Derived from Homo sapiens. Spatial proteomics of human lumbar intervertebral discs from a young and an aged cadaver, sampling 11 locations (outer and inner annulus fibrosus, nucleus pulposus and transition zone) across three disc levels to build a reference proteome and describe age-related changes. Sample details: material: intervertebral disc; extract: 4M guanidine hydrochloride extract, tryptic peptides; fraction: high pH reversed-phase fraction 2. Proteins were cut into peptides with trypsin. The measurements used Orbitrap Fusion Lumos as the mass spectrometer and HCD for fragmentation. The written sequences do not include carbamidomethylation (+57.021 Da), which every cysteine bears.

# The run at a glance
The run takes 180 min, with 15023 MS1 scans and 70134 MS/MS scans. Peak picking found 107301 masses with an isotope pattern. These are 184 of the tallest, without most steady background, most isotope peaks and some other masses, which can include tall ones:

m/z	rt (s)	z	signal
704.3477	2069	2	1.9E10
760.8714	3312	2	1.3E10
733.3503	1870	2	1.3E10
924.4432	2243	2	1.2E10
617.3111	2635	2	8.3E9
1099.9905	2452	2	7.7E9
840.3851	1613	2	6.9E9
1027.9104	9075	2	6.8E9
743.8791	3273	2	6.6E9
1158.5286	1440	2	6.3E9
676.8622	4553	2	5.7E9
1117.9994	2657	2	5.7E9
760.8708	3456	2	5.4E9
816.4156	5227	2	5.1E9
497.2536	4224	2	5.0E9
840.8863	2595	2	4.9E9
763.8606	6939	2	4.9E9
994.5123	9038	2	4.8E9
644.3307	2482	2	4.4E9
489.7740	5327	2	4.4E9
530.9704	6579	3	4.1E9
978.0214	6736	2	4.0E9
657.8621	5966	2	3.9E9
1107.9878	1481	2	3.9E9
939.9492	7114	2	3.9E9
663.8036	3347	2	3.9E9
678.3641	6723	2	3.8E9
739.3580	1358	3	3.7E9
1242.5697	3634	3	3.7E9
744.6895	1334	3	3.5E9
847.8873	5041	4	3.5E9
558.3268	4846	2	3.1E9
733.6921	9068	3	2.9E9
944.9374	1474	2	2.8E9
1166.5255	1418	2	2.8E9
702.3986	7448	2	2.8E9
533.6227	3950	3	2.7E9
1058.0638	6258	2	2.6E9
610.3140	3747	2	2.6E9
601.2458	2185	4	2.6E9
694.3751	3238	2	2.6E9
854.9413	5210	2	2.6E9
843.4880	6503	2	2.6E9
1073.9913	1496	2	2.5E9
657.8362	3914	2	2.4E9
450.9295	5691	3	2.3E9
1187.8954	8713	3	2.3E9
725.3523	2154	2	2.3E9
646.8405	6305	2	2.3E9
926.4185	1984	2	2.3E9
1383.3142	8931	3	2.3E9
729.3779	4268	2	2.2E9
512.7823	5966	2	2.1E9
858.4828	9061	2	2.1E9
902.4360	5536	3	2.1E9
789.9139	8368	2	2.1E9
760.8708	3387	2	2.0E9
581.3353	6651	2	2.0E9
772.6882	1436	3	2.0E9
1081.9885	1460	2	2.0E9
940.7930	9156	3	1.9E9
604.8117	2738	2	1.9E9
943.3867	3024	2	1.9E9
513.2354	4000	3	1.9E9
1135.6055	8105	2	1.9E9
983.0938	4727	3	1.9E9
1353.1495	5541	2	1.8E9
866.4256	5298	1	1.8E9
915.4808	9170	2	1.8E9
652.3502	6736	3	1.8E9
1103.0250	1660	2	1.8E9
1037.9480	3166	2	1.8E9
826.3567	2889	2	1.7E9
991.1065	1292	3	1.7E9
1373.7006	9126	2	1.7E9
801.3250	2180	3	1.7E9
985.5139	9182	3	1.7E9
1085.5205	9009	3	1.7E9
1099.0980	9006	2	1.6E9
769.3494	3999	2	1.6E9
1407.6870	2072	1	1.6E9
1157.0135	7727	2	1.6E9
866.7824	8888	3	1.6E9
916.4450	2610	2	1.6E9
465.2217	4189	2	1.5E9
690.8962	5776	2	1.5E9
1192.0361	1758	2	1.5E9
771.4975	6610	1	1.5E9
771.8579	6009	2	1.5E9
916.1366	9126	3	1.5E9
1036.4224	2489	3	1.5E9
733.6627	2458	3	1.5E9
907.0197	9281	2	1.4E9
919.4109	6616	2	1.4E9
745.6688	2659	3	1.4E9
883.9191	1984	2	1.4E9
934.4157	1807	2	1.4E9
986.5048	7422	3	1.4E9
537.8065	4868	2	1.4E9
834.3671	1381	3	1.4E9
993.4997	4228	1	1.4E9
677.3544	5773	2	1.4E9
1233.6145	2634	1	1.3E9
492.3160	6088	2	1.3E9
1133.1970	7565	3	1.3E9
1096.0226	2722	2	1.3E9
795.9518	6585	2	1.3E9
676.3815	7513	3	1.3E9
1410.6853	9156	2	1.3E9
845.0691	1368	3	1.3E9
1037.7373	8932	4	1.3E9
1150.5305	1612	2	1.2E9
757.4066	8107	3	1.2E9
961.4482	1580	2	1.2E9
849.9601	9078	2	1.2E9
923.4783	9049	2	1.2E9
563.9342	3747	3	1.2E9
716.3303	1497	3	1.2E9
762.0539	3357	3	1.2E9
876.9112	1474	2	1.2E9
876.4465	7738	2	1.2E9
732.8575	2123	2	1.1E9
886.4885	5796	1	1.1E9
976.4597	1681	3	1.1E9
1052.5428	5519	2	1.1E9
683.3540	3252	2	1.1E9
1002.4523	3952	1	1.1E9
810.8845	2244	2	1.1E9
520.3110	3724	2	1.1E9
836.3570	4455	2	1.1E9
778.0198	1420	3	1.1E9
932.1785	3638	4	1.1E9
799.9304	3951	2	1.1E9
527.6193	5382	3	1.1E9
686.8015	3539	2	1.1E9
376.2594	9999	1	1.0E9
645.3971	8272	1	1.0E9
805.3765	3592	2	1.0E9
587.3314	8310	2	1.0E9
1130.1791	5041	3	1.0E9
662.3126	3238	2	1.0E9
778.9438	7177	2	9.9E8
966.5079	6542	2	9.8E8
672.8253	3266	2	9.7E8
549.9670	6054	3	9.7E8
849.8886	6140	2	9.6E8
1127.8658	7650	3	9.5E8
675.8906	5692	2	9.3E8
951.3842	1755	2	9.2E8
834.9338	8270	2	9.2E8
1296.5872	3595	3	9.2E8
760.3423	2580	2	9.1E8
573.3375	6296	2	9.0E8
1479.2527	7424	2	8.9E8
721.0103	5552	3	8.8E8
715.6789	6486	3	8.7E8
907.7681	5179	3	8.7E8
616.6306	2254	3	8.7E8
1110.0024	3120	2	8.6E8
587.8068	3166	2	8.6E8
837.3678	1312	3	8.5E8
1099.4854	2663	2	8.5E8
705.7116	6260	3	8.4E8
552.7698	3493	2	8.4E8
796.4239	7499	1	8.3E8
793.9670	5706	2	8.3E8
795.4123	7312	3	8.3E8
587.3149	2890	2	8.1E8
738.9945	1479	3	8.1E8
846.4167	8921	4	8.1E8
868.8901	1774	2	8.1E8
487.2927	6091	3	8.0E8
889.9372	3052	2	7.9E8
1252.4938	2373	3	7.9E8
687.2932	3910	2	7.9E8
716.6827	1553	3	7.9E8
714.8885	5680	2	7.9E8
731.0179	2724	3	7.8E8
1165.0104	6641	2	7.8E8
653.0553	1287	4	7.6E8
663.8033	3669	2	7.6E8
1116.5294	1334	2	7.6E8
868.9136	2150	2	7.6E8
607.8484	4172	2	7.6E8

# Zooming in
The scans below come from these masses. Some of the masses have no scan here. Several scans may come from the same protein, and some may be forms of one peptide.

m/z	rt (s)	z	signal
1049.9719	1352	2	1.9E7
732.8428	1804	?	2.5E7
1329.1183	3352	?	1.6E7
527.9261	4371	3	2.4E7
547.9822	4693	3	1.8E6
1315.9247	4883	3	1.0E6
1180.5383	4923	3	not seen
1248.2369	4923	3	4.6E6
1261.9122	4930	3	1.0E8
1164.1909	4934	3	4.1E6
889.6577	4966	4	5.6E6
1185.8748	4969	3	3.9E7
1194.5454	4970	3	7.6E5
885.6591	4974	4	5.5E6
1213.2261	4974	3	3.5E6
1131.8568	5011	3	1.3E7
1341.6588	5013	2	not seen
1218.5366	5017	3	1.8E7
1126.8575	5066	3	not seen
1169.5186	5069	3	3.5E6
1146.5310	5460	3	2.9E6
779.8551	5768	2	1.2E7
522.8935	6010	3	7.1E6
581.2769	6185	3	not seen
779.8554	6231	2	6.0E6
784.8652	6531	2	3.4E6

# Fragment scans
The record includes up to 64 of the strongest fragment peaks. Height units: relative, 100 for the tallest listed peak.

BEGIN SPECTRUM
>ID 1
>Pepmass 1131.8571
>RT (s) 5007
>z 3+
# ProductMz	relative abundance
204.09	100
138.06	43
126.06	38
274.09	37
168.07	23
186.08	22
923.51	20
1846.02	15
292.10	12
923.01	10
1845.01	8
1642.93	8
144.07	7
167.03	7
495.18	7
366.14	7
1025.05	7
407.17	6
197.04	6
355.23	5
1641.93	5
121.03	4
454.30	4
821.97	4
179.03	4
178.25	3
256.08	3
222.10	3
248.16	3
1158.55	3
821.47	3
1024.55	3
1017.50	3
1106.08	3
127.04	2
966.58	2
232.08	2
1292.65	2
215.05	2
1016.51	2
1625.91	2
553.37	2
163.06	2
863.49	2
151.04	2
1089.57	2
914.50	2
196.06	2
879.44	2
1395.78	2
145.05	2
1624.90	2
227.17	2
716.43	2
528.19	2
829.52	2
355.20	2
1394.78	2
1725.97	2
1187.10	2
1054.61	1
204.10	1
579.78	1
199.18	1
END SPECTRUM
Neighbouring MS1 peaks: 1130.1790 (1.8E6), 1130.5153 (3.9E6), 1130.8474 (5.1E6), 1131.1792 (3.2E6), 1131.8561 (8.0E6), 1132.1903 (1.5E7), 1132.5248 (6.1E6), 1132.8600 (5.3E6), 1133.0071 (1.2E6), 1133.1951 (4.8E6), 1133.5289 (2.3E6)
Interpretation: LLQVVYLHSNN(+1751.62)ITK (high)
Ions assigned: 248.16 y2; 1089.57 y9; 227.17 b2; 355.23 b3; 454.30 b4; 553.37 b5; 716.43 b6; 829.52 b7; 966.58 b8; 1394.78 b12; 199.18 a2; 138.06 ox HexNAc fragment; 144.07 ox HexNAc fragment; 168.07 ox HexNAc-2H2O; 186.08 ox HexNAc-H2O; 204.09 ox HexNAc; 274.09 ox NeuAc-H2O; 292.10 ox NeuAc; 366.14 ox HexHexNAc; 528.19 ox Hex2HexNAc; 821.47 Y0 2+; 923.01 Y1 2+; 1024.55 Y2 2+; 1641.93 Y0; 1845.01 Y1; 821.97 Y0 2+ iso1; 923.51 Y1 2+ iso1; 1395.78 b12 iso1; 1642.93 Y0 iso1; 1846.02 Y1 iso1

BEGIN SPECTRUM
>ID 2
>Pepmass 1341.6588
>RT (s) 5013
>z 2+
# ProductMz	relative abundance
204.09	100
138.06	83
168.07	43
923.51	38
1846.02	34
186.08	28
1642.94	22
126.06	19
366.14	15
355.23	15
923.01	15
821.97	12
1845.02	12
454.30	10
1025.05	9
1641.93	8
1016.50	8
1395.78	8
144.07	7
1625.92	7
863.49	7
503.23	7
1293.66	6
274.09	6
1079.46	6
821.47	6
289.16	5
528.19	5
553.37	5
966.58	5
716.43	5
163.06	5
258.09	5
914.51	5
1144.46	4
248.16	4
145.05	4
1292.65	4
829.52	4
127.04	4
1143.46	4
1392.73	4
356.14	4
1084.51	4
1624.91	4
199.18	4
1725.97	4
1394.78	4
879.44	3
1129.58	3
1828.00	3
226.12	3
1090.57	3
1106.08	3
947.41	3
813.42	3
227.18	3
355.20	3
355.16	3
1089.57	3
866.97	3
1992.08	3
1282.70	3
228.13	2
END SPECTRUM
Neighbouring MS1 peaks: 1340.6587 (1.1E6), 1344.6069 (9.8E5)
Interpretation: LLQVVYLHSNNITK carrying about 1038 Da of N-glycan of unsettled composition, taking the precursor as the M+2 isotope peak (high)
Ions assigned: 248.16 y2; 813.42 y7; 1089.57 y9; 227.18 b2; 355.23 b3; 454.30 b4; 553.37 b5; 716.43 b6; 829.52 b7; 966.58 b8; 1394.78 b12; 199.18 a2; 138.06 ox HexNAc fragment; 144.07 ox HexNAc fragment; 168.07 ox HexNAc-2H2O; 186.08 ox HexNAc-H2O; 204.09 ox HexNAc; 366.14 ox HexHexNAc; 528.19 ox Hex2HexNAc; 821.47 Y0 2+; 923.01 Y1 2+; 1641.93 Y0; 1845.02 Y1; 228.13 int(QV); 1090.57 y9 iso1

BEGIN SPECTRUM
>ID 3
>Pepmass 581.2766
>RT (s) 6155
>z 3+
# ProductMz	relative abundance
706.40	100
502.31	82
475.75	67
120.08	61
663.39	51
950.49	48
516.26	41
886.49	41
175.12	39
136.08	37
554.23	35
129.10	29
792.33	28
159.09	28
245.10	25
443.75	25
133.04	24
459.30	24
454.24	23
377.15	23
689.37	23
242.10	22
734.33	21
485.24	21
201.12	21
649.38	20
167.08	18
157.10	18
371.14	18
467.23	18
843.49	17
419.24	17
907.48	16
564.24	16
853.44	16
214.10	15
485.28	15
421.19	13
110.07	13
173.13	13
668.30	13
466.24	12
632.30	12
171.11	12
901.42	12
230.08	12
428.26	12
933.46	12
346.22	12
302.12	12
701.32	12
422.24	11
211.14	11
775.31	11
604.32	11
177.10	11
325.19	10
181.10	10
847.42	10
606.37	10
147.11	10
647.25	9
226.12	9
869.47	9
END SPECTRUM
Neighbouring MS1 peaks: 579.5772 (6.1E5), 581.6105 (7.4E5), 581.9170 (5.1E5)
Interpretation: VGVNDFCPM(+15.99)GFGVK(+43.01)R (high)
Ions assigned: 175.12 y1; 346.22 y2; 502.31 y4; 649.38 y5; 706.40 y6; 853.44 y7; 950.49 y8; 475.75 y8 2+; 157.10 b2; 485.24 b5; 632.30 b6; 792.33 b7; 428.26 y3-NH3; 485.28 y4-NH3; 689.37 y6-NH3; 886.49 y8-CH4SO; 933.46 y8-NH3; 443.75 y8-CH4SO 2+; 775.31 b7-NH3; 129.10 a2; 230.08 int(ND); 245.10 int(PM(+15.99)); 302.12 int(PM(+15.99)G); 377.15 int(NDF); 120.08 imm(F); 133.04 imm(C(cam))

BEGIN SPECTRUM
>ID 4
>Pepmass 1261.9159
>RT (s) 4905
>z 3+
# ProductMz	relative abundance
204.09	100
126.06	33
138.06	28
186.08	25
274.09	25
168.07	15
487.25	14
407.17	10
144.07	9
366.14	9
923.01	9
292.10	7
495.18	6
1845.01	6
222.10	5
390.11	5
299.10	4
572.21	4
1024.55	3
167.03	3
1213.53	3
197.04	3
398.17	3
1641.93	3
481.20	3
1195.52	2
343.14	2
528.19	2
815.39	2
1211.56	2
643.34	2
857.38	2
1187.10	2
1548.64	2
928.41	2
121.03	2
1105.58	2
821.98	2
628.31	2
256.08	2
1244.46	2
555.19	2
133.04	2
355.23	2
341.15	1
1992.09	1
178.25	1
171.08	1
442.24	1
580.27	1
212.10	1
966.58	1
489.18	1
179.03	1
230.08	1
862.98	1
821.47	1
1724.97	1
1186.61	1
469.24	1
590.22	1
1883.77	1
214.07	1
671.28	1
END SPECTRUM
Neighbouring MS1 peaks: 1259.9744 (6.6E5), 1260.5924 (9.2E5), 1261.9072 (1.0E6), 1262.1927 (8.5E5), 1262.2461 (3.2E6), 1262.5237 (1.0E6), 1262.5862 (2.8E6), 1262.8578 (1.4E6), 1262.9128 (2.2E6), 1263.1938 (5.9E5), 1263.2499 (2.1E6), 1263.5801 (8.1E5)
Interpretation: unknown

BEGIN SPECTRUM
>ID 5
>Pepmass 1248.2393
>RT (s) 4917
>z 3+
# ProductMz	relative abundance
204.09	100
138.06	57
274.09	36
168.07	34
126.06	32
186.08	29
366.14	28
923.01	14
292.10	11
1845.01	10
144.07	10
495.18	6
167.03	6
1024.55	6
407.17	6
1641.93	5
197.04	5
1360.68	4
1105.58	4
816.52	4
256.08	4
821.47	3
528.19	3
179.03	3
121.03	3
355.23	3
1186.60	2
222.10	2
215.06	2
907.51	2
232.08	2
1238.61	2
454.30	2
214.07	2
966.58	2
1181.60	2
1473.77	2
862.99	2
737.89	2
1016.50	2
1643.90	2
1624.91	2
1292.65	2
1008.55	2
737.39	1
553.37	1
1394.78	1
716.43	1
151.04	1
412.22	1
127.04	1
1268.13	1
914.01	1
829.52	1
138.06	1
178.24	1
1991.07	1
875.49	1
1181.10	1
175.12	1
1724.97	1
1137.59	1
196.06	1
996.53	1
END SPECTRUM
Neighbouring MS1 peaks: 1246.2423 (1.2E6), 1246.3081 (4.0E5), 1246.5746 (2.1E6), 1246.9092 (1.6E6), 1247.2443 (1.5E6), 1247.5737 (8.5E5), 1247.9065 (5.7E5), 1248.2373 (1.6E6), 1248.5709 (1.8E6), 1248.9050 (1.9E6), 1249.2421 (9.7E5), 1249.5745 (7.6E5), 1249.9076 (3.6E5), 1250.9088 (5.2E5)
Interpretation: LLQVVYLHSNN(+2100.76)ITK (high)
Ions assigned: 355.23 b3; 454.30 b4; 553.37 b5; 716.43 b6; 829.52 b7; 966.58 b8; 1394.78 b12; 138.06 ox HexNAc fragment; 144.07 ox HexNAc fragment; 168.07 ox HexNAc-2H2O; 186.08 ox HexNAc-H2O; 204.09 ox HexNAc; 274.09 ox NeuAc-H2O; 292.10 ox NeuAc; 366.14 ox HexHexNAc; 528.19 ox Hex2HexNAc; 737.39 Y3 3+; 821.47 Y0 2+; 923.01 Y1 2+; 1024.55 Y2 2+; 1105.58 Y3 2+; 1186.60 Y4 2+; 1641.93 Y0; 1845.01 Y1; 1991.07 Y1+Fuc

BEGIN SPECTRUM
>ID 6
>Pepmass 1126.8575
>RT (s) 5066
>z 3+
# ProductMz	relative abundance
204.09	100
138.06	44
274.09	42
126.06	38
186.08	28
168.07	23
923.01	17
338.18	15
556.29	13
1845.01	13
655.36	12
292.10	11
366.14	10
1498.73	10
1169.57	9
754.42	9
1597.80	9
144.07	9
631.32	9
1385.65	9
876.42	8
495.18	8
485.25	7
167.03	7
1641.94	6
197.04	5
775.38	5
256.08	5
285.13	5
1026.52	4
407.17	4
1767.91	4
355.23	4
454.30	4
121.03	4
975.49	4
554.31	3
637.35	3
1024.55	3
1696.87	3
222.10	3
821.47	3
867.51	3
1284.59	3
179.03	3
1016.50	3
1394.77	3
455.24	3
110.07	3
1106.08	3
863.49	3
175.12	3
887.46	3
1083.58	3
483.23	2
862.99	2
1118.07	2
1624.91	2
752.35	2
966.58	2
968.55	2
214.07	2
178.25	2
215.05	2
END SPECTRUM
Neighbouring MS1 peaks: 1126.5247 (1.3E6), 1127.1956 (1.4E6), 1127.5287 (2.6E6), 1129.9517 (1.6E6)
Interpretation: LLQVVYLHSNNITK plus an N-glycan near 1737 Da; its composition is open (high)
Ions assigned: 355.23 b3; 454.30 b4; 966.58 b8; 1394.77 b12; 455.24 y8-NH3 2+; 138.06 ox HexNAc fragment; 144.07 ox HexNAc fragment; 168.07 ox HexNAc-2H2O; 186.08 ox HexNAc-H2O; 204.09 ox HexNAc; 366.14 ox HexHexNAc; 821.47 Y0 2+; 923.01 Y1 2+; 1024.55 Y2 2+; 1641.94 Y0; 1845.01 Y1; 338.18 int(LHS); 110.07 imm(H)

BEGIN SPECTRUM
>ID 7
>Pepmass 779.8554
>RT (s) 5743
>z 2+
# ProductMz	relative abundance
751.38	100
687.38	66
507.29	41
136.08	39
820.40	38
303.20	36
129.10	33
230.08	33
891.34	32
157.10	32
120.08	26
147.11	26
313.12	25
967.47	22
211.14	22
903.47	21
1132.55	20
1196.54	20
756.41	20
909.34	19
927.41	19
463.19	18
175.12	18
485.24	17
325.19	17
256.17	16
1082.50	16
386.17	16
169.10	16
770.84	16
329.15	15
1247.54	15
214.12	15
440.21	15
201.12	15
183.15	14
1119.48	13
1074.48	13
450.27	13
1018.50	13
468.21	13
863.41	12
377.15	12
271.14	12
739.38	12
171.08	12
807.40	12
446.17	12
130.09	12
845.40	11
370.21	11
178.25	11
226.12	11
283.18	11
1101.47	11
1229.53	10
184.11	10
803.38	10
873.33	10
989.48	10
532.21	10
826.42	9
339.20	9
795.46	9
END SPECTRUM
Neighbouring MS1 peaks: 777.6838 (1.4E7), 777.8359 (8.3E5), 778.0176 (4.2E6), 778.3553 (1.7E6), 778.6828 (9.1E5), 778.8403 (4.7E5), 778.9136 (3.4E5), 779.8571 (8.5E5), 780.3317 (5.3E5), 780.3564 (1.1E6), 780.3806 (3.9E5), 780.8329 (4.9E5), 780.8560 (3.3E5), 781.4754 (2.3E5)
Interpretation: VGVNDFCP(+15.99)M(+15.99)GFGVK (low)
Ions assigned: 147.11 y1; 303.20 y3; 450.27 y4; 507.29 y5; 927.41 y8; 1074.48 y9; 157.10 b2; 256.17 b3; 370.21 b4; 485.24 b5; 130.09 y1-NH3; 863.41 y8-CH4SO; 468.21 b5-NH3; 129.10 a2; 271.14 int(GVN); 329.15 int(VND); 377.15 int(NDF); 386.17 int(GVND); 120.08 imm(F)

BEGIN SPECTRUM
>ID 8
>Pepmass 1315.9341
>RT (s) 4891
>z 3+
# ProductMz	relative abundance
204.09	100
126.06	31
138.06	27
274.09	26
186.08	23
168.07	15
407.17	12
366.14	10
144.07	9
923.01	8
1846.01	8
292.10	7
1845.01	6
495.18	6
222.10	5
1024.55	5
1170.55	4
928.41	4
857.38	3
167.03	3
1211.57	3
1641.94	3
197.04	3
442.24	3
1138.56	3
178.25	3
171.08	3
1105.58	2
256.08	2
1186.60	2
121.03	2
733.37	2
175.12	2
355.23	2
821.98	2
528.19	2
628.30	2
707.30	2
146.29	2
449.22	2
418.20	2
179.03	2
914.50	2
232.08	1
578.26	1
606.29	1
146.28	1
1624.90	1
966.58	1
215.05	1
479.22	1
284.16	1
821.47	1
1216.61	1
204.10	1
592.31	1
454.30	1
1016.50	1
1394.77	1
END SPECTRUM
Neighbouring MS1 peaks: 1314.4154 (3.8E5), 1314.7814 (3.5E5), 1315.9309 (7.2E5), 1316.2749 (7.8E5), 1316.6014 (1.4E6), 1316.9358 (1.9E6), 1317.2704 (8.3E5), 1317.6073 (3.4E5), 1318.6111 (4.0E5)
Interpretation: LLQVVYLHSNNITK, glycosylated (about 2304 Da of glycan, composition uncertain) (high)
Ions assigned: 355.23 b3; 454.30 b4; 966.58 b8; 1394.77 b12; 138.06 ox HexNAc fragment; 144.07 ox HexNAc fragment; 168.07 ox HexNAc-2H2O; 186.08 ox HexNAc-H2O; 204.09 ox HexNAc; 274.09 ox NeuAc-H2O; 292.10 ox NeuAc; 366.14 ox HexHexNAc; 528.19 ox Hex2HexNAc; 821.47 Y0 2+; 923.01 Y1 2+; 1024.55 Y2 2+; 1105.58 Y3 2+; 1186.60 Y4 2+; 1641.94 Y0; 1845.01 Y1; 821.98 Y0 2+ iso1; 1846.01 Y1 iso1

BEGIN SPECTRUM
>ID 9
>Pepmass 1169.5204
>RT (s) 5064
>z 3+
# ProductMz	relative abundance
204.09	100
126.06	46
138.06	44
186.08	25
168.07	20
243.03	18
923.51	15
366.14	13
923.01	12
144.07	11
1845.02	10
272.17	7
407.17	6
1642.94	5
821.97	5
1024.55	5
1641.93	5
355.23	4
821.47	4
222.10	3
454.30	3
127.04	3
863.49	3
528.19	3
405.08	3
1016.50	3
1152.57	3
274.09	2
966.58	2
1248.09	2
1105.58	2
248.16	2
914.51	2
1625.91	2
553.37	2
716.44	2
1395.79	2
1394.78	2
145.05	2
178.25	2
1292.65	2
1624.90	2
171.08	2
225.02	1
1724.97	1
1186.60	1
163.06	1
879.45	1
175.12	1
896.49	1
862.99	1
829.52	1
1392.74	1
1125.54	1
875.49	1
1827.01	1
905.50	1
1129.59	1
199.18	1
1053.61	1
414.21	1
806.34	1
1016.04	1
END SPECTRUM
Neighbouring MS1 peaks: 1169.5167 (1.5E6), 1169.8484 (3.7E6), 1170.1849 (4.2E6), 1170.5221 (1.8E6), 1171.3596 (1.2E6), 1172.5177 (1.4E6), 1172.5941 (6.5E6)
Interpretation: LLQVVYLHSNN(+1864.63)ITK (high)
Ions assigned: 248.16 y2; 355.23 b3; 454.30 b4; 553.37 b5; 716.44 b6; 829.52 b7; 966.58 b8; 1053.61 b9; 1394.78 b12; 199.18 a2; 138.06 ox HexNAc fragment; 144.07 ox HexNAc fragment; 168.07 ox HexNAc-2H2O; 186.08 ox HexNAc-H2O; 204.09 ox HexNAc; 366.14 ox HexHexNAc; 528.19 ox Hex2HexNAc; 821.47 Y0 2+; 923.01 Y1 2+; 1024.55 Y2 2+; 1105.58 Y3 2+; 1186.60 Y4 2+; 1641.93 Y0; 1845.02 Y1; 414.21 int(YLH); 821.97 Y0 2+ iso1; 923.51 Y1 2+ iso1; 1395.79 b12 iso1; 1642.94 Y0 iso1

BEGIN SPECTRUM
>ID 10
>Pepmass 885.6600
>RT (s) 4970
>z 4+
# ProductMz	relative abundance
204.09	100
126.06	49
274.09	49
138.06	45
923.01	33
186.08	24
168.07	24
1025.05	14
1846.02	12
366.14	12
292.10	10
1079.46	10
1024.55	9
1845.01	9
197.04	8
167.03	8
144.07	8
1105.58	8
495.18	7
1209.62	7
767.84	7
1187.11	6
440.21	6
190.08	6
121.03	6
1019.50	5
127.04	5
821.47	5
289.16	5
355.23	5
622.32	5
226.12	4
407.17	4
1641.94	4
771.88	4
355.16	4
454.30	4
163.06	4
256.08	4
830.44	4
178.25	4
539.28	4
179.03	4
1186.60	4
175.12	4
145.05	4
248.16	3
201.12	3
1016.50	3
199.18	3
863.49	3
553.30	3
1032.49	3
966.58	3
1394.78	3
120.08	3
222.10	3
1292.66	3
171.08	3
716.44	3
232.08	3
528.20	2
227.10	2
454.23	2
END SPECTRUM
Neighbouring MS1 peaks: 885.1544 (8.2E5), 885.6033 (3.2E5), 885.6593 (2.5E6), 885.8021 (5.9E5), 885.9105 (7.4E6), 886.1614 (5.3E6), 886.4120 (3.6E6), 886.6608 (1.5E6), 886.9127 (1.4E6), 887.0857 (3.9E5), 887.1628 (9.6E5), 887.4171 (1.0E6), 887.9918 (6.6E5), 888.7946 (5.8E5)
Interpretation: LLQVVYLHSNN(+1897.68)ITK (high)
Ions assigned: 248.16 y2; 355.23 b3; 454.30 b4; 716.44 b6; 966.58 b8; 1394.78 b12; 199.18 a2; 138.06 ox HexNAc fragment; 144.07 ox HexNAc fragment; 168.07 ox HexNAc-2H2O; 186.08 ox HexNAc-H2O; 204.09 ox HexNAc; 274.09 ox NeuAc-H2O; 292.10 ox NeuAc; 366.14 ox HexHexNAc; 528.20 ox Hex2HexNAc; 553.30 Y3 4+; 821.47 Y0 2+; 923.01 Y1 2+; 1024.55 Y2 2+; 1105.58 Y3 2+; 1186.60 Y4 2+; 1641.94 Y0; 1845.01 Y1; 1025.05 Y2 2+ iso1; 1187.11 Y4 2+ iso1; 1846.02 Y1 iso1

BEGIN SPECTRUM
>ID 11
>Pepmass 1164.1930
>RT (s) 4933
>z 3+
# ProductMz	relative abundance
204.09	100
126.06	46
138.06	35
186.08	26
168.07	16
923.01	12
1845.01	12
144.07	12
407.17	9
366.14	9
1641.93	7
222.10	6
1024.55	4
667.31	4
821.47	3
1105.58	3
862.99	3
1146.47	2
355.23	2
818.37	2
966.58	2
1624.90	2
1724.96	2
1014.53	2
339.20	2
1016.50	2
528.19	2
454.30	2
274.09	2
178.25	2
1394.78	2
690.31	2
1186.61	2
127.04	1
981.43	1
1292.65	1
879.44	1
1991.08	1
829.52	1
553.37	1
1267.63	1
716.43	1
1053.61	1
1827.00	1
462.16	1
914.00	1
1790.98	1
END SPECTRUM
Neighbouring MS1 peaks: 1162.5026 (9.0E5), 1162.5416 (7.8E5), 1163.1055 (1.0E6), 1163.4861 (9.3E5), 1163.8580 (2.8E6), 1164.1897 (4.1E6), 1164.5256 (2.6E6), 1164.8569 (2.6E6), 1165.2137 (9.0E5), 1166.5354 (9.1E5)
Interpretation: LLQVVYLHSNN(+1848.64)ITK (high)
Ions assigned: 355.23 b3; 454.30 b4; 553.37 b5; 716.43 b6; 829.52 b7; 966.58 b8; 1053.61 b9; 1394.78 b12; 138.06 ox HexNAc fragment; 144.07 ox HexNAc fragment; 168.07 ox HexNAc-2H2O; 186.08 ox HexNAc-H2O; 204.09 ox HexNAc; 366.14 ox HexHexNAc; 528.19 ox Hex2HexNAc; 821.47 Y0 2+; 923.01 Y1 2+; 1024.55 Y2 2+; 1105.58 Y3 2+; 1186.61 Y4 2+; 1267.63 Y5 2+; 1641.93 Y0; 1845.01 Y1; 1991.08 Y1+Fuc

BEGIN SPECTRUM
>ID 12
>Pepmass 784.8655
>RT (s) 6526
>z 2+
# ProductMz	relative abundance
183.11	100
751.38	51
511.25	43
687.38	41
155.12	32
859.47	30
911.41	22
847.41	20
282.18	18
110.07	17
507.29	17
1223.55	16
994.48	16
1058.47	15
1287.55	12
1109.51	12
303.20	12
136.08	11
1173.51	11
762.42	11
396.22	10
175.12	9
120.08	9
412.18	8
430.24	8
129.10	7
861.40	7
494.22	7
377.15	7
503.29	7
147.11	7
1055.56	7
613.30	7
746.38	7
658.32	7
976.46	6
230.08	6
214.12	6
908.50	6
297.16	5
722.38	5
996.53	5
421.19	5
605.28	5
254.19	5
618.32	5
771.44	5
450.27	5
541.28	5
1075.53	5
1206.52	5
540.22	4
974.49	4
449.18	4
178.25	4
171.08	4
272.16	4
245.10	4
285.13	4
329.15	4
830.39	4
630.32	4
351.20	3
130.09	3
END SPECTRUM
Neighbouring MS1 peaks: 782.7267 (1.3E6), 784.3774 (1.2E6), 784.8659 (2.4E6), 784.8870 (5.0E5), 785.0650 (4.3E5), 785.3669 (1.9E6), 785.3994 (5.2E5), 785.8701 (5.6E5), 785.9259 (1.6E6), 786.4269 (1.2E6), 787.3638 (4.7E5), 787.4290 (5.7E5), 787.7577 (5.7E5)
Interpretation: (+26.02)-VGVNDFCPM(+15.99)GFGVK (moderate); alternatively (+26.02)-VGVNDFCP(+15.99)MGFGVK (very low)
The peaks do not settle the modification site.
Ions assigned for the leading candidate: 147.11 y1; 303.20 y3; 450.27 y4; 507.29 y5; 751.38 y7; 911.41 y8; 1058.47 y9; 1173.51 y10; 1287.55 y11; 183.11 b2; 282.18 b3; 396.22 b4; 511.25 b5; 658.32 b6; 129.10 y1-H2O; 130.09 y1-NH3; 687.38 y7-CH4SO; 847.41 y8-CH4SO; 994.48 y9-CH4SO; 1109.51 y10-CH4SO; 1223.55 y11-CH4SO; 494.22 b5-NH3; 155.12 a2; 254.19 a3; 630.32 a6; 214.12 int(VN); 230.08 int(ND); 245.10 int(PM(+15.99)); 329.15 int(VND); 377.15 int(NDF); 449.18 int(PM(+15.99)GF); 605.28 int(PM(+15.99)GFGV); 120.08 imm(F)

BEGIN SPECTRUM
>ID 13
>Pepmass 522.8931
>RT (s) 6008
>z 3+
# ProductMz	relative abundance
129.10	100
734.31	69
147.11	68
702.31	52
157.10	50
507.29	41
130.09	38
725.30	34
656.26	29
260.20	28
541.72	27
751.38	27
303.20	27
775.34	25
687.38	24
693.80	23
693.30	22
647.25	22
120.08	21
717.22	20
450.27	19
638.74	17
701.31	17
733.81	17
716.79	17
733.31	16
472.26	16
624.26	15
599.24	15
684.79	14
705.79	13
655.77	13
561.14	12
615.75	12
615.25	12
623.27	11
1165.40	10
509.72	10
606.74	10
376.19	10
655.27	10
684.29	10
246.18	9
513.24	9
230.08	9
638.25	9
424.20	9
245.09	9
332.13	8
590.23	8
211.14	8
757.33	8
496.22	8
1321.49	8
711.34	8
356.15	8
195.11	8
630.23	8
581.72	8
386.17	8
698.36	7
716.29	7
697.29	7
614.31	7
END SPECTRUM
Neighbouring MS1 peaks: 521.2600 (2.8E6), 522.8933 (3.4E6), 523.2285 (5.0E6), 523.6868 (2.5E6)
Interpretation: VGVNDFCPM(+15.99)GFGVK, carrying an aluminium ion in place of three protons (+23.958 Da) at an undetermined site (moderate); alternatively VGVNDFCP(+15.99)MGFGVK, carrying an aluminium ion in place of three protons (+23.958 Da) at an undetermined site (very low)
The peaks do not settle the modification site.
Ions assigned for the leading candidate: 147.11 y1; 246.18 y2; 303.20 y3; 450.27 y4; 507.29 y5; 751.38 y7; 376.19 y7 2+; 599.24 y10 2+; 705.79 y12 2+; 734.31 y13 2+; 157.10 b2; 656.26 b6; 1321.49 b12; 130.09 y1-NH3; 687.38 y7-CH4SO; 590.23 y10-H2O 2+; 647.25 y11-H2O 2+; 702.31 y13-CH4SO 2+; 725.30 y13-H2O 2+; 638.25 b6-H2O; 129.10 a2; 245.09 int(PM(+15.99)); 561.14 int(ND(+23.96)FC); 120.08 imm(F)

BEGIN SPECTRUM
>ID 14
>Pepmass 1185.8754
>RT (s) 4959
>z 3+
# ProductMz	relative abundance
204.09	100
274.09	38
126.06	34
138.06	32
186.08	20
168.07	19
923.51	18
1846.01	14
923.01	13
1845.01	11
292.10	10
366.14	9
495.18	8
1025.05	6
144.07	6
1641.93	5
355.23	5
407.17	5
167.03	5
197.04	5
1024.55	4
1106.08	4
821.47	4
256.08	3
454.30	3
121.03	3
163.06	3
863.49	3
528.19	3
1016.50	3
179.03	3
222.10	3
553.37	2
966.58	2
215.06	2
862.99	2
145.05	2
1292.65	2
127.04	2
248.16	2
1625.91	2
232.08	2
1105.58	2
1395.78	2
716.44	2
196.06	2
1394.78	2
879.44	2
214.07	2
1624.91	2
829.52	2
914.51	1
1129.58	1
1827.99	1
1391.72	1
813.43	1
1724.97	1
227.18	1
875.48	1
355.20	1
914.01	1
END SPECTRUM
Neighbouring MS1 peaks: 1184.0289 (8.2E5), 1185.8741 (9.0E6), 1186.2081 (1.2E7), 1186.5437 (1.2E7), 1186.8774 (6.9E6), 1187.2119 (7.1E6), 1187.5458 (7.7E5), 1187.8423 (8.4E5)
Interpretation: LLQVVYLHSNN(+1913.68)ITK (high)
Ions assigned: 248.16 y2; 813.43 y7; 227.18 b2; 355.23 b3; 454.30 b4; 553.37 b5; 716.44 b6; 829.52 b7; 966.58 b8; 1394.78 b12; 138.06 ox HexNAc fragment; 144.07 ox HexNAc fragment; 168.07 ox HexNAc-2H2O; 186.08 ox HexNAc-H2O; 204.09 ox HexNAc; 274.09 ox NeuAc-H2O; 292.10 ox NeuAc; 366.14 ox HexHexNAc; 528.19 ox Hex2HexNAc; 821.47 Y0 2+; 923.01 Y1 2+; 1024.55 Y2 2+; 1105.58 Y3 2+; 1641.93 Y0; 1845.01 Y1; 923.51 Y1 2+ iso1; 1025.05 Y2 2+ iso1; 1106.08 Y3 2+ iso1; 1395.78 b12 iso1; 1846.01 Y1 iso1

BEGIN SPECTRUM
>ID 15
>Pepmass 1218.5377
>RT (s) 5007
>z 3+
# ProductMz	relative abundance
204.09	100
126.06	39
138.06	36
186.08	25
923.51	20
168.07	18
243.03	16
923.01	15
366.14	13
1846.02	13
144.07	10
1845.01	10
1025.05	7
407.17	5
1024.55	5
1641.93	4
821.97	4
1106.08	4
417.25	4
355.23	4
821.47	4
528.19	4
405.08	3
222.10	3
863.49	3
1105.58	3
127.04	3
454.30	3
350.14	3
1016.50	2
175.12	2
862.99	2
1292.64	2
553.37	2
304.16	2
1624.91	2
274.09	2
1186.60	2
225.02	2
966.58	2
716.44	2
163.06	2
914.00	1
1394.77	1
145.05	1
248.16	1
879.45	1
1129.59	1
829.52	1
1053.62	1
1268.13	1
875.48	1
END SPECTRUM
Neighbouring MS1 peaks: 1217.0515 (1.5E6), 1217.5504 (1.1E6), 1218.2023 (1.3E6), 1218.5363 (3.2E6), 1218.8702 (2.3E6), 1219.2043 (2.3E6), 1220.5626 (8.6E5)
Interpretation: LLQVVYLHSNNITK, glycosylated (about 2011 Da of glycan, composition uncertain), taking the precursor as the M+1 isotope peak (high)
Ions assigned: 248.16 y2; 355.23 b3; 454.30 b4; 553.37 b5; 716.44 b6; 829.52 b7; 966.58 b8; 1053.62 b9; 1394.77 b12; 138.06 ox HexNAc fragment; 144.07 ox HexNAc fragment; 168.07 ox HexNAc-2H2O; 186.08 ox HexNAc-H2O; 204.09 ox HexNAc; 366.14 ox HexHexNAc; 528.19 ox Hex2HexNAc; 821.47 Y0 2+; 923.01 Y1 2+; 1024.55 Y2 2+; 1105.58 Y3 2+; 1186.60 Y4 2+; 1641.93 Y0; 1845.01 Y1; 821.97 Y0 2+ iso1; 923.51 Y1 2+ iso1; 1025.05 Y2 2+ iso1; 1106.08 Y3 2+ iso1; 1846.02 Y1 iso1

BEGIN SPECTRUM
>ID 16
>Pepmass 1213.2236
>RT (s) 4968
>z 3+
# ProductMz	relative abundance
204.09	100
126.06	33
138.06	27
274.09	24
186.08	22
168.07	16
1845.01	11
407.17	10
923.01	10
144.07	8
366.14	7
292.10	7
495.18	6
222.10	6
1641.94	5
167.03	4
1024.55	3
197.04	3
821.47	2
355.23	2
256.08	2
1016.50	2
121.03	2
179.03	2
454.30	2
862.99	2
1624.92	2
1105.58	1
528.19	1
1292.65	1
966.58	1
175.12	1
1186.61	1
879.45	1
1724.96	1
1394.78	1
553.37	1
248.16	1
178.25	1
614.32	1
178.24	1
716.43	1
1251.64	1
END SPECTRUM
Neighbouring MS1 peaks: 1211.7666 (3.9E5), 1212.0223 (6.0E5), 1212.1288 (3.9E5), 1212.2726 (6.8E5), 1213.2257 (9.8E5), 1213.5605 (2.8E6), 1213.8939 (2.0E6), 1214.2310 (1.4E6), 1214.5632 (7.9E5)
Interpretation: LLQVVYLHSNN(+1995.73)ITK (high)
Ions assigned: 248.16 y2; 355.23 b3; 454.30 b4; 553.37 b5; 716.43 b6; 966.58 b8; 1394.78 b12; 138.06 ox HexNAc fragment; 144.07 ox HexNAc fragment; 168.07 ox HexNAc-2H2O; 186.08 ox HexNAc-H2O; 204.09 ox HexNAc; 274.09 ox NeuAc-H2O; 292.10 ox NeuAc; 366.14 ox HexHexNAc; 528.19 ox Hex2HexNAc; 821.47 Y0 2+; 923.01 Y1 2+; 1024.55 Y2 2+; 1105.58 Y3 2+; 1186.61 Y4 2+; 1641.94 Y0; 1845.01 Y1

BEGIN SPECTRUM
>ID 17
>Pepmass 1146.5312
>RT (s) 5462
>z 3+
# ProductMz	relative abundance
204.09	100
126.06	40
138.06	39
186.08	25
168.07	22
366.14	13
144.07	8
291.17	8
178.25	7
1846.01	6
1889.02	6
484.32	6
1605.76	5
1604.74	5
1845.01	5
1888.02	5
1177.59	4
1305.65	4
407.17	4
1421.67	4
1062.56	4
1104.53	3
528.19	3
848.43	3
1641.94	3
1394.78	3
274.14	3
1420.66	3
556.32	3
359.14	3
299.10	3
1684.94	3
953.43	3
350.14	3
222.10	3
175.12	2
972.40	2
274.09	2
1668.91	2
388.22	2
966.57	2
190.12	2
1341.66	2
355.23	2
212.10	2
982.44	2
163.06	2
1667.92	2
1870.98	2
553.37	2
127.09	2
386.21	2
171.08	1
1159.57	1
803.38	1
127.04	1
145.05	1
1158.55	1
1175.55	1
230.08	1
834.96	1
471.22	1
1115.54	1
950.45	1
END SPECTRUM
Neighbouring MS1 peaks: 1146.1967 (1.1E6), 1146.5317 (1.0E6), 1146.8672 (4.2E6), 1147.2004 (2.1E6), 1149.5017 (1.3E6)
Interpretation: LLQVVYLHSNNITK plus an N-glycan near 1794 Da; its composition is open, taking the precursor as the M+2 isotope peak (high)
Ions assigned: 355.23 b3; 553.37 b5; 966.57 b8; 1394.78 b12; 138.06 ox HexNAc fragment; 144.07 ox HexNAc fragment; 168.07 ox HexNAc-2H2O; 186.08 ox HexNAc-H2O; 204.09 ox HexNAc; 366.14 ox HexHexNAc; 528.19 ox Hex2HexNAc; 1641.94 Y0; 1845.01 Y1; 1846.01 Y1 iso1

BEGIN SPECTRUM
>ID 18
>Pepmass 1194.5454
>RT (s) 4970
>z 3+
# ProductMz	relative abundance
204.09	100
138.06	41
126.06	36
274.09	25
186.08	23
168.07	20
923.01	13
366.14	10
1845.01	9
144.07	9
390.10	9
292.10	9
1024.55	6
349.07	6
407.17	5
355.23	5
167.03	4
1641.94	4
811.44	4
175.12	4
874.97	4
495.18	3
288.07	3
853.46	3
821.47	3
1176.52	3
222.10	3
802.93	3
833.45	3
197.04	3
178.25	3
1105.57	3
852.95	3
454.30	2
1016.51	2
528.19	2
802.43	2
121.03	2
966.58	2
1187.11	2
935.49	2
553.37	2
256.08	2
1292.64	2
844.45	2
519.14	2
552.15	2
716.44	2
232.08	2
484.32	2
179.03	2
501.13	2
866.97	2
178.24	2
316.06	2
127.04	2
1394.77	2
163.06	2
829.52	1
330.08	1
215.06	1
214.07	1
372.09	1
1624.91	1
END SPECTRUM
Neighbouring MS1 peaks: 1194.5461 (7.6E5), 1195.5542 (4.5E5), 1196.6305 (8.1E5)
Interpretation: LLQVVYLHSNNITK with an N-glycan of about 1939 Da, composition not settled, taking the precursor as the M+1 isotope peak (high)
Ions assigned: 355.23 b3; 454.30 b4; 553.37 b5; 716.44 b6; 829.52 b7; 966.58 b8; 1394.77 b12; 138.06 ox HexNAc fragment; 144.07 ox HexNAc fragment; 168.07 ox HexNAc-2H2O; 186.08 ox HexNAc-H2O; 204.09 ox HexNAc; 274.09 ox NeuAc-H2O; 292.10 ox NeuAc; 366.14 ox HexHexNAc; 528.19 ox Hex2HexNAc; 821.47 Y0 2+; 923.01 Y1 2+; 1024.55 Y2 2+; 1105.57 Y3 2+; 1641.94 Y0; 1845.01 Y1

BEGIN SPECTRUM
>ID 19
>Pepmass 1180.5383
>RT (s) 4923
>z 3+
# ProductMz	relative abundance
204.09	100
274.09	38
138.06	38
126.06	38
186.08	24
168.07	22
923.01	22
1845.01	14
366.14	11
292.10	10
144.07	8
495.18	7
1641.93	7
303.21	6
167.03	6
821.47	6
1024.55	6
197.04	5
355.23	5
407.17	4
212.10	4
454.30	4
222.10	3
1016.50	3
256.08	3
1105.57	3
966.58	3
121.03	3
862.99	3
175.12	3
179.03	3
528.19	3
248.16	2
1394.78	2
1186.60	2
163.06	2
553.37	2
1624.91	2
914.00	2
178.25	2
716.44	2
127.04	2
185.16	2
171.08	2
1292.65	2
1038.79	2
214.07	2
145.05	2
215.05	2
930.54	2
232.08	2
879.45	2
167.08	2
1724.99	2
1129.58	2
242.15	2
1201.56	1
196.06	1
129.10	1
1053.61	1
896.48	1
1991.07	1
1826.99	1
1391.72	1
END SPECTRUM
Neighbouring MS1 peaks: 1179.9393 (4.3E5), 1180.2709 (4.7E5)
Interpretation: LLQVVYLHSNN(+1897.68)ITK (high)
Ions assigned: 248.16 y2; 355.23 b3; 454.30 b4; 553.37 b5; 716.44 b6; 966.58 b8; 1053.61 b9; 1394.78 b12; 129.10 y1-H2O; 138.06 ox HexNAc fragment; 144.07 ox HexNAc fragment; 168.07 ox HexNAc-2H2O; 186.08 ox HexNAc-H2O; 204.09 ox HexNAc; 274.09 ox NeuAc-H2O; 292.10 ox NeuAc; 366.14 ox HexHexNAc; 528.19 ox Hex2HexNAc; 821.47 Y0 2+; 923.01 Y1 2+; 1024.55 Y2 2+; 1105.57 Y3 2+; 1186.60 Y4 2+; 1641.93 Y0; 1845.01 Y1; 1991.07 Y1+Fuc; 242.15 int(LQ)

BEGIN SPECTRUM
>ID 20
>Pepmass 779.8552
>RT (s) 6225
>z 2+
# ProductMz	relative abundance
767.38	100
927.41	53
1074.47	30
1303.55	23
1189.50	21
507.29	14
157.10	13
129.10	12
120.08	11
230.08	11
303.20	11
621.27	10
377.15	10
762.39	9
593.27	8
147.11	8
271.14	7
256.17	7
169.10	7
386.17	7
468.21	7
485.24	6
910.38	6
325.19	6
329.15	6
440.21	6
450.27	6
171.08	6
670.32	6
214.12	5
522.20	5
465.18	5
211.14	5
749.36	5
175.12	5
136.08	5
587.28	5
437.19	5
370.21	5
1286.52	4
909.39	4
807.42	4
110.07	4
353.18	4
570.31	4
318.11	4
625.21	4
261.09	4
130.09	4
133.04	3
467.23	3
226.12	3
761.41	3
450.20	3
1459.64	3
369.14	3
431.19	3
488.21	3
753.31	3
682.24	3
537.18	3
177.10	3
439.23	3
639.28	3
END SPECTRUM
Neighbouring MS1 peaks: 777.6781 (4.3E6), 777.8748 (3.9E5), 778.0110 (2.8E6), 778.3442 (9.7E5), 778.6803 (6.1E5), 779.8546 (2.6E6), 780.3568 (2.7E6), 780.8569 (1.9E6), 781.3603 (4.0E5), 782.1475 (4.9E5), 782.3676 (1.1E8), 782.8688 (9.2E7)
Compared with scan 3, the neutral mass is about 183.11 Da lighter. The peaks in common include scan 3's b2 and b5. Shifted by that mass: that scan's y7 to 670.32 (y6 here), y8 to 767.38 (y7 here).
Interpretation: VGVNDFCPM(+31.99)GFGVK (high)
Ions assigned: 147.11 y1; 303.20 y3; 450.27 y4; 507.29 y5; 670.32 y6; 767.38 y7; 927.41 y8; 1074.47 y9; 1189.50 y10; 1303.55 y11; 1459.64 y13; 157.10 b2; 256.17 b3; 370.21 b4; 485.24 b5; 130.09 y1-NH3; 910.38 y8-NH3; 1286.52 y11-NH3; 353.18 b4-NH3; 467.23 b5-H2O; 468.21 b5-NH3; 129.10 a2; 214.12 int(VN); 230.08 int(ND); 261.09 int(PM(+31.99)); 271.14 int(GVN); 318.11 int(PM(+31.99)G); 329.15 int(VND); 377.15 int(NDF); 386.17 int(GVND); 465.18 int(PM(+31.99)GF); 522.20 int(PM(+31.99)GFG); 537.18 int(NDFC); 621.27 int(PM(+31.99)GFGV); 120.08 imm(F); 133.04 imm(C(cam))

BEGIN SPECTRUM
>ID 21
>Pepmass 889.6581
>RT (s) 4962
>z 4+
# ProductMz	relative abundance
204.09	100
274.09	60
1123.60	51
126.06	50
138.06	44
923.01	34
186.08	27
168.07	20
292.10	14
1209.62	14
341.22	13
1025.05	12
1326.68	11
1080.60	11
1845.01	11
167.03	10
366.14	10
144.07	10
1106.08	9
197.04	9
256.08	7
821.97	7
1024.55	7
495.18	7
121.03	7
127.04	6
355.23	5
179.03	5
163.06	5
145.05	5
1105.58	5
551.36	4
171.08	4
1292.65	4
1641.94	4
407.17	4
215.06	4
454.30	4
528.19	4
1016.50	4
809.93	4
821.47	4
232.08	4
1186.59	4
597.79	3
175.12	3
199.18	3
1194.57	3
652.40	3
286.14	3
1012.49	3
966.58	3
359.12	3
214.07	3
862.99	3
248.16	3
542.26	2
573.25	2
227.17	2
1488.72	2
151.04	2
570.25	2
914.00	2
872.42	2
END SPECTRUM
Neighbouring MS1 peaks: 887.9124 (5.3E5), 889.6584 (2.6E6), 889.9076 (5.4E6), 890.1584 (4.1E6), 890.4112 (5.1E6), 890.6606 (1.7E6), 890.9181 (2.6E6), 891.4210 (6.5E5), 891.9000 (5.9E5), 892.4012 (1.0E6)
Interpretation: LLQVVYLHSNN(+1913.68)ITK (high)
Ions assigned: 248.16 y2; 227.17 b2; 355.23 b3; 454.30 b4; 966.58 b8; 199.18 a2; 138.06 ox HexNAc fragment; 144.07 ox HexNAc fragment; 168.07 ox HexNAc-2H2O; 186.08 ox HexNAc-H2O; 204.09 ox HexNAc; 274.09 ox NeuAc-H2O; 292.10 ox NeuAc; 366.14 ox HexHexNAc; 528.19 ox Hex2HexNAc; 821.47 Y0 2+; 923.01 Y1 2+; 1024.55 Y2 2+; 1105.58 Y3 2+; 1186.59 Y4 2+; 1641.94 Y0; 1845.01 Y1; 341.22 int(LQV); 1025.05 Y2 2+ iso1; 1106.08 Y3 2+ iso1

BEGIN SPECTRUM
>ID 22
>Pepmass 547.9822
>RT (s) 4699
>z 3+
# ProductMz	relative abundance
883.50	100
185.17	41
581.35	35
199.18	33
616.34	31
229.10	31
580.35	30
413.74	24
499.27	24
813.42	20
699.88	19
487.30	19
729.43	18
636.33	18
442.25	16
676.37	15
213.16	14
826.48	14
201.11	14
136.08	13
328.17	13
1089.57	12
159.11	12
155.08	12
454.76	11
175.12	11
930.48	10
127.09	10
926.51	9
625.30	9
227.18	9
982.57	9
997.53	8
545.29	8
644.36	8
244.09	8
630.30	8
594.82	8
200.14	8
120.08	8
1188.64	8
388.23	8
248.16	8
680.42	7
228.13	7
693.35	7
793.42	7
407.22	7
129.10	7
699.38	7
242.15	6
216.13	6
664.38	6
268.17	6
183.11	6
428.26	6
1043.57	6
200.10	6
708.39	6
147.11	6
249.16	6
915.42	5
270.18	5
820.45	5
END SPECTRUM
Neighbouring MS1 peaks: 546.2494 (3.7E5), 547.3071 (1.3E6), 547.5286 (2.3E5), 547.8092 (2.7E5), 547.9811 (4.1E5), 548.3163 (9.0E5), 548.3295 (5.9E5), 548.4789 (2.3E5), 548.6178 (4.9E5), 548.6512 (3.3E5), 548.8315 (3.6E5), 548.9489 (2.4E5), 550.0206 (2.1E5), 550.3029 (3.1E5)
Interpretation: LLQVVYLHSNNITK (very high)
Ions assigned: 147.11 y1; 248.16 y2; 676.37 y6; 813.42 y7; 407.22 y7 2+; 926.51 y8; 1089.57 y9; 545.29 y9 2+; 1188.64 y10; 594.82 y10 2+; 644.36 y11 2+; 708.39 y12 2+; 227.18 b2; 129.10 y1-H2O; 699.38 y12-H2O 2+; 699.88 y12-NH3 2+; 199.18 a2; 136.08 imm(Y)
Probable co-eluting peptide: IVGPLEVNVR, charge 2, m/z 548.33; its peaks: 175.12 y1; 213.16 b2; 270.18 b3; 388.23 y3; 487.30 y4; 616.34 y5; 729.43 y6; 826.48 y7; 883.50 y8; 982.57 y9

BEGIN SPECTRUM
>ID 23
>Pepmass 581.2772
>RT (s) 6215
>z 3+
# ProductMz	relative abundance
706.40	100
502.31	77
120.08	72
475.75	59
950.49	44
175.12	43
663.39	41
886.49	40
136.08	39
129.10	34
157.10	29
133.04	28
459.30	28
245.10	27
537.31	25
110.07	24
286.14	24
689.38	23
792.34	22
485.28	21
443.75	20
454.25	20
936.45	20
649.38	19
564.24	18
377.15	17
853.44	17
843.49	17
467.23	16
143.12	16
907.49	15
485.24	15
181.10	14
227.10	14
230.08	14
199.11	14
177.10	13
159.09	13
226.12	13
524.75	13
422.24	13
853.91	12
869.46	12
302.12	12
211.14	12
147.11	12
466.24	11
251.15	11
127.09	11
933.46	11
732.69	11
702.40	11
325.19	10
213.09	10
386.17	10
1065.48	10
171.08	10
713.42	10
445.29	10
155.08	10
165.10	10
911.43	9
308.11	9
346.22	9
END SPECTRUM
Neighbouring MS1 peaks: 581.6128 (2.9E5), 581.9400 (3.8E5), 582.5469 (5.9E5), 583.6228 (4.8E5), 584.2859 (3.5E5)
The same precursor as scan 3. Recurring here: that scan's y1, y2, y4, y5, y6, y7, y8 and y8 2+.
Interpretation: VGVNDFCPM(+15.99)GFGVK(+43.01)R (high)
Ions assigned: 175.12 y1; 346.22 y2; 445.29 y3; 502.31 y4; 649.38 y5; 706.40 y6; 853.44 y7; 950.49 y8; 475.75 y8 2+; 157.10 b2; 485.24 b5; 792.34 b7; 165.10 y2-NH3 2+; 485.28 y4-NH3; 689.38 y6-NH3; 886.49 y8-CH4SO; 933.46 y8-NH3; 443.75 y8-CH4SO 2+; 129.10 a2; 230.08 int(ND); 245.10 int(PM(+15.99)); 302.12 int(PM(+15.99)G); 308.11 int(FC); 377.15 int(NDF); 386.17 int(GVND); 120.08 imm(F); 133.04 imm(C(cam))

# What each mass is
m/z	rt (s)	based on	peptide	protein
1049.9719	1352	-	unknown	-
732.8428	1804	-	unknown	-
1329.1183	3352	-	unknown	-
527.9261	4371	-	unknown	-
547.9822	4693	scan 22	LLQVVYLHSNNITK	BGN
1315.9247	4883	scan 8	LLQVVYLHSNNITK plus an N-glycan near 2304 Da; its composition is open	BGN
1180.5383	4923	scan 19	LLQVVYLHSNN(+1897.68)ITK	BGN
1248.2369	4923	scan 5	LLQVVYLHSNN(+2100.76)ITK	BGN
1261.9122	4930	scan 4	unknown	-
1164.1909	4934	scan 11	LLQVVYLHSNN(+1848.64)ITK	BGN
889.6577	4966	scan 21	LLQVVYLHSNN(+1913.68)ITK	BGN
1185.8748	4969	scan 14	LLQVVYLHSNN(+1913.68)ITK	BGN
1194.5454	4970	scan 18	LLQVVYLHSNNITK with an N-glycan of about 1939 Da, composition not settled, taking the precursor as the M+1 isotope peak	BGN
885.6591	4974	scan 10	LLQVVYLHSNN(+1897.68)ITK	BGN
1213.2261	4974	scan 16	LLQVVYLHSNN(+1995.73)ITK	BGN
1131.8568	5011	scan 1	LLQVVYLHSNN(+1751.62)ITK	BGN
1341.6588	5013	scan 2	LLQVVYLHSNNITK carrying about 1038 Da of N-glycan of unsettled composition, taking the precursor as the M+2 isotope peak	BGN
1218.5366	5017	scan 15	LLQVVYLHSNNITK, glycosylated (about 2011 Da of glycan, composition uncertain), taking the precursor as the M+1 isotope peak	BGN
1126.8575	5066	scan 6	LLQVVYLHSNNITK with an N-glycan of about 1737 Da, composition not settled	BGN
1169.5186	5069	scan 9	LLQVVYLHSNN(+1864.63)ITK	BGN
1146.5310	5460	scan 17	LLQVVYLHSNNITK with an N-glycan of about 1794 Da, composition not settled, taking the precursor as the M+2 isotope peak	BGN
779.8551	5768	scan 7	VGVNDFCP(+15.99)M(+15.99)GFGVK (uncertain)	BGN, if the peptide is right
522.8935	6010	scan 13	VGVNDFCPM(+15.99)GFGVK + an aluminium ion in place of three protons (+23.958 Da) (site open) (site uncertain)	BGN
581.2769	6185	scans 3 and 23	VGVNDFCPM(+15.99)GFGVK(+43.01)R	BGN
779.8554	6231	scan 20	VGVNDFCPM(+31.99)GFGVK	BGN
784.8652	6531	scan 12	(+26.02)-VGVNDFCPM(+15.99)GFGVK (site uncertain)	BGN

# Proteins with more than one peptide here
- Scans 1, 2, 3, 5, 6, 8, 9, 10, 11, 12, 13, 14, 15, 16, 17, 18, 19, 20, 21, 22 and 23: 3 peptides of Biglycan (BGN, P21810). These scans cover residues 301-329 of its 368 residues. Scan 7 may belong here too.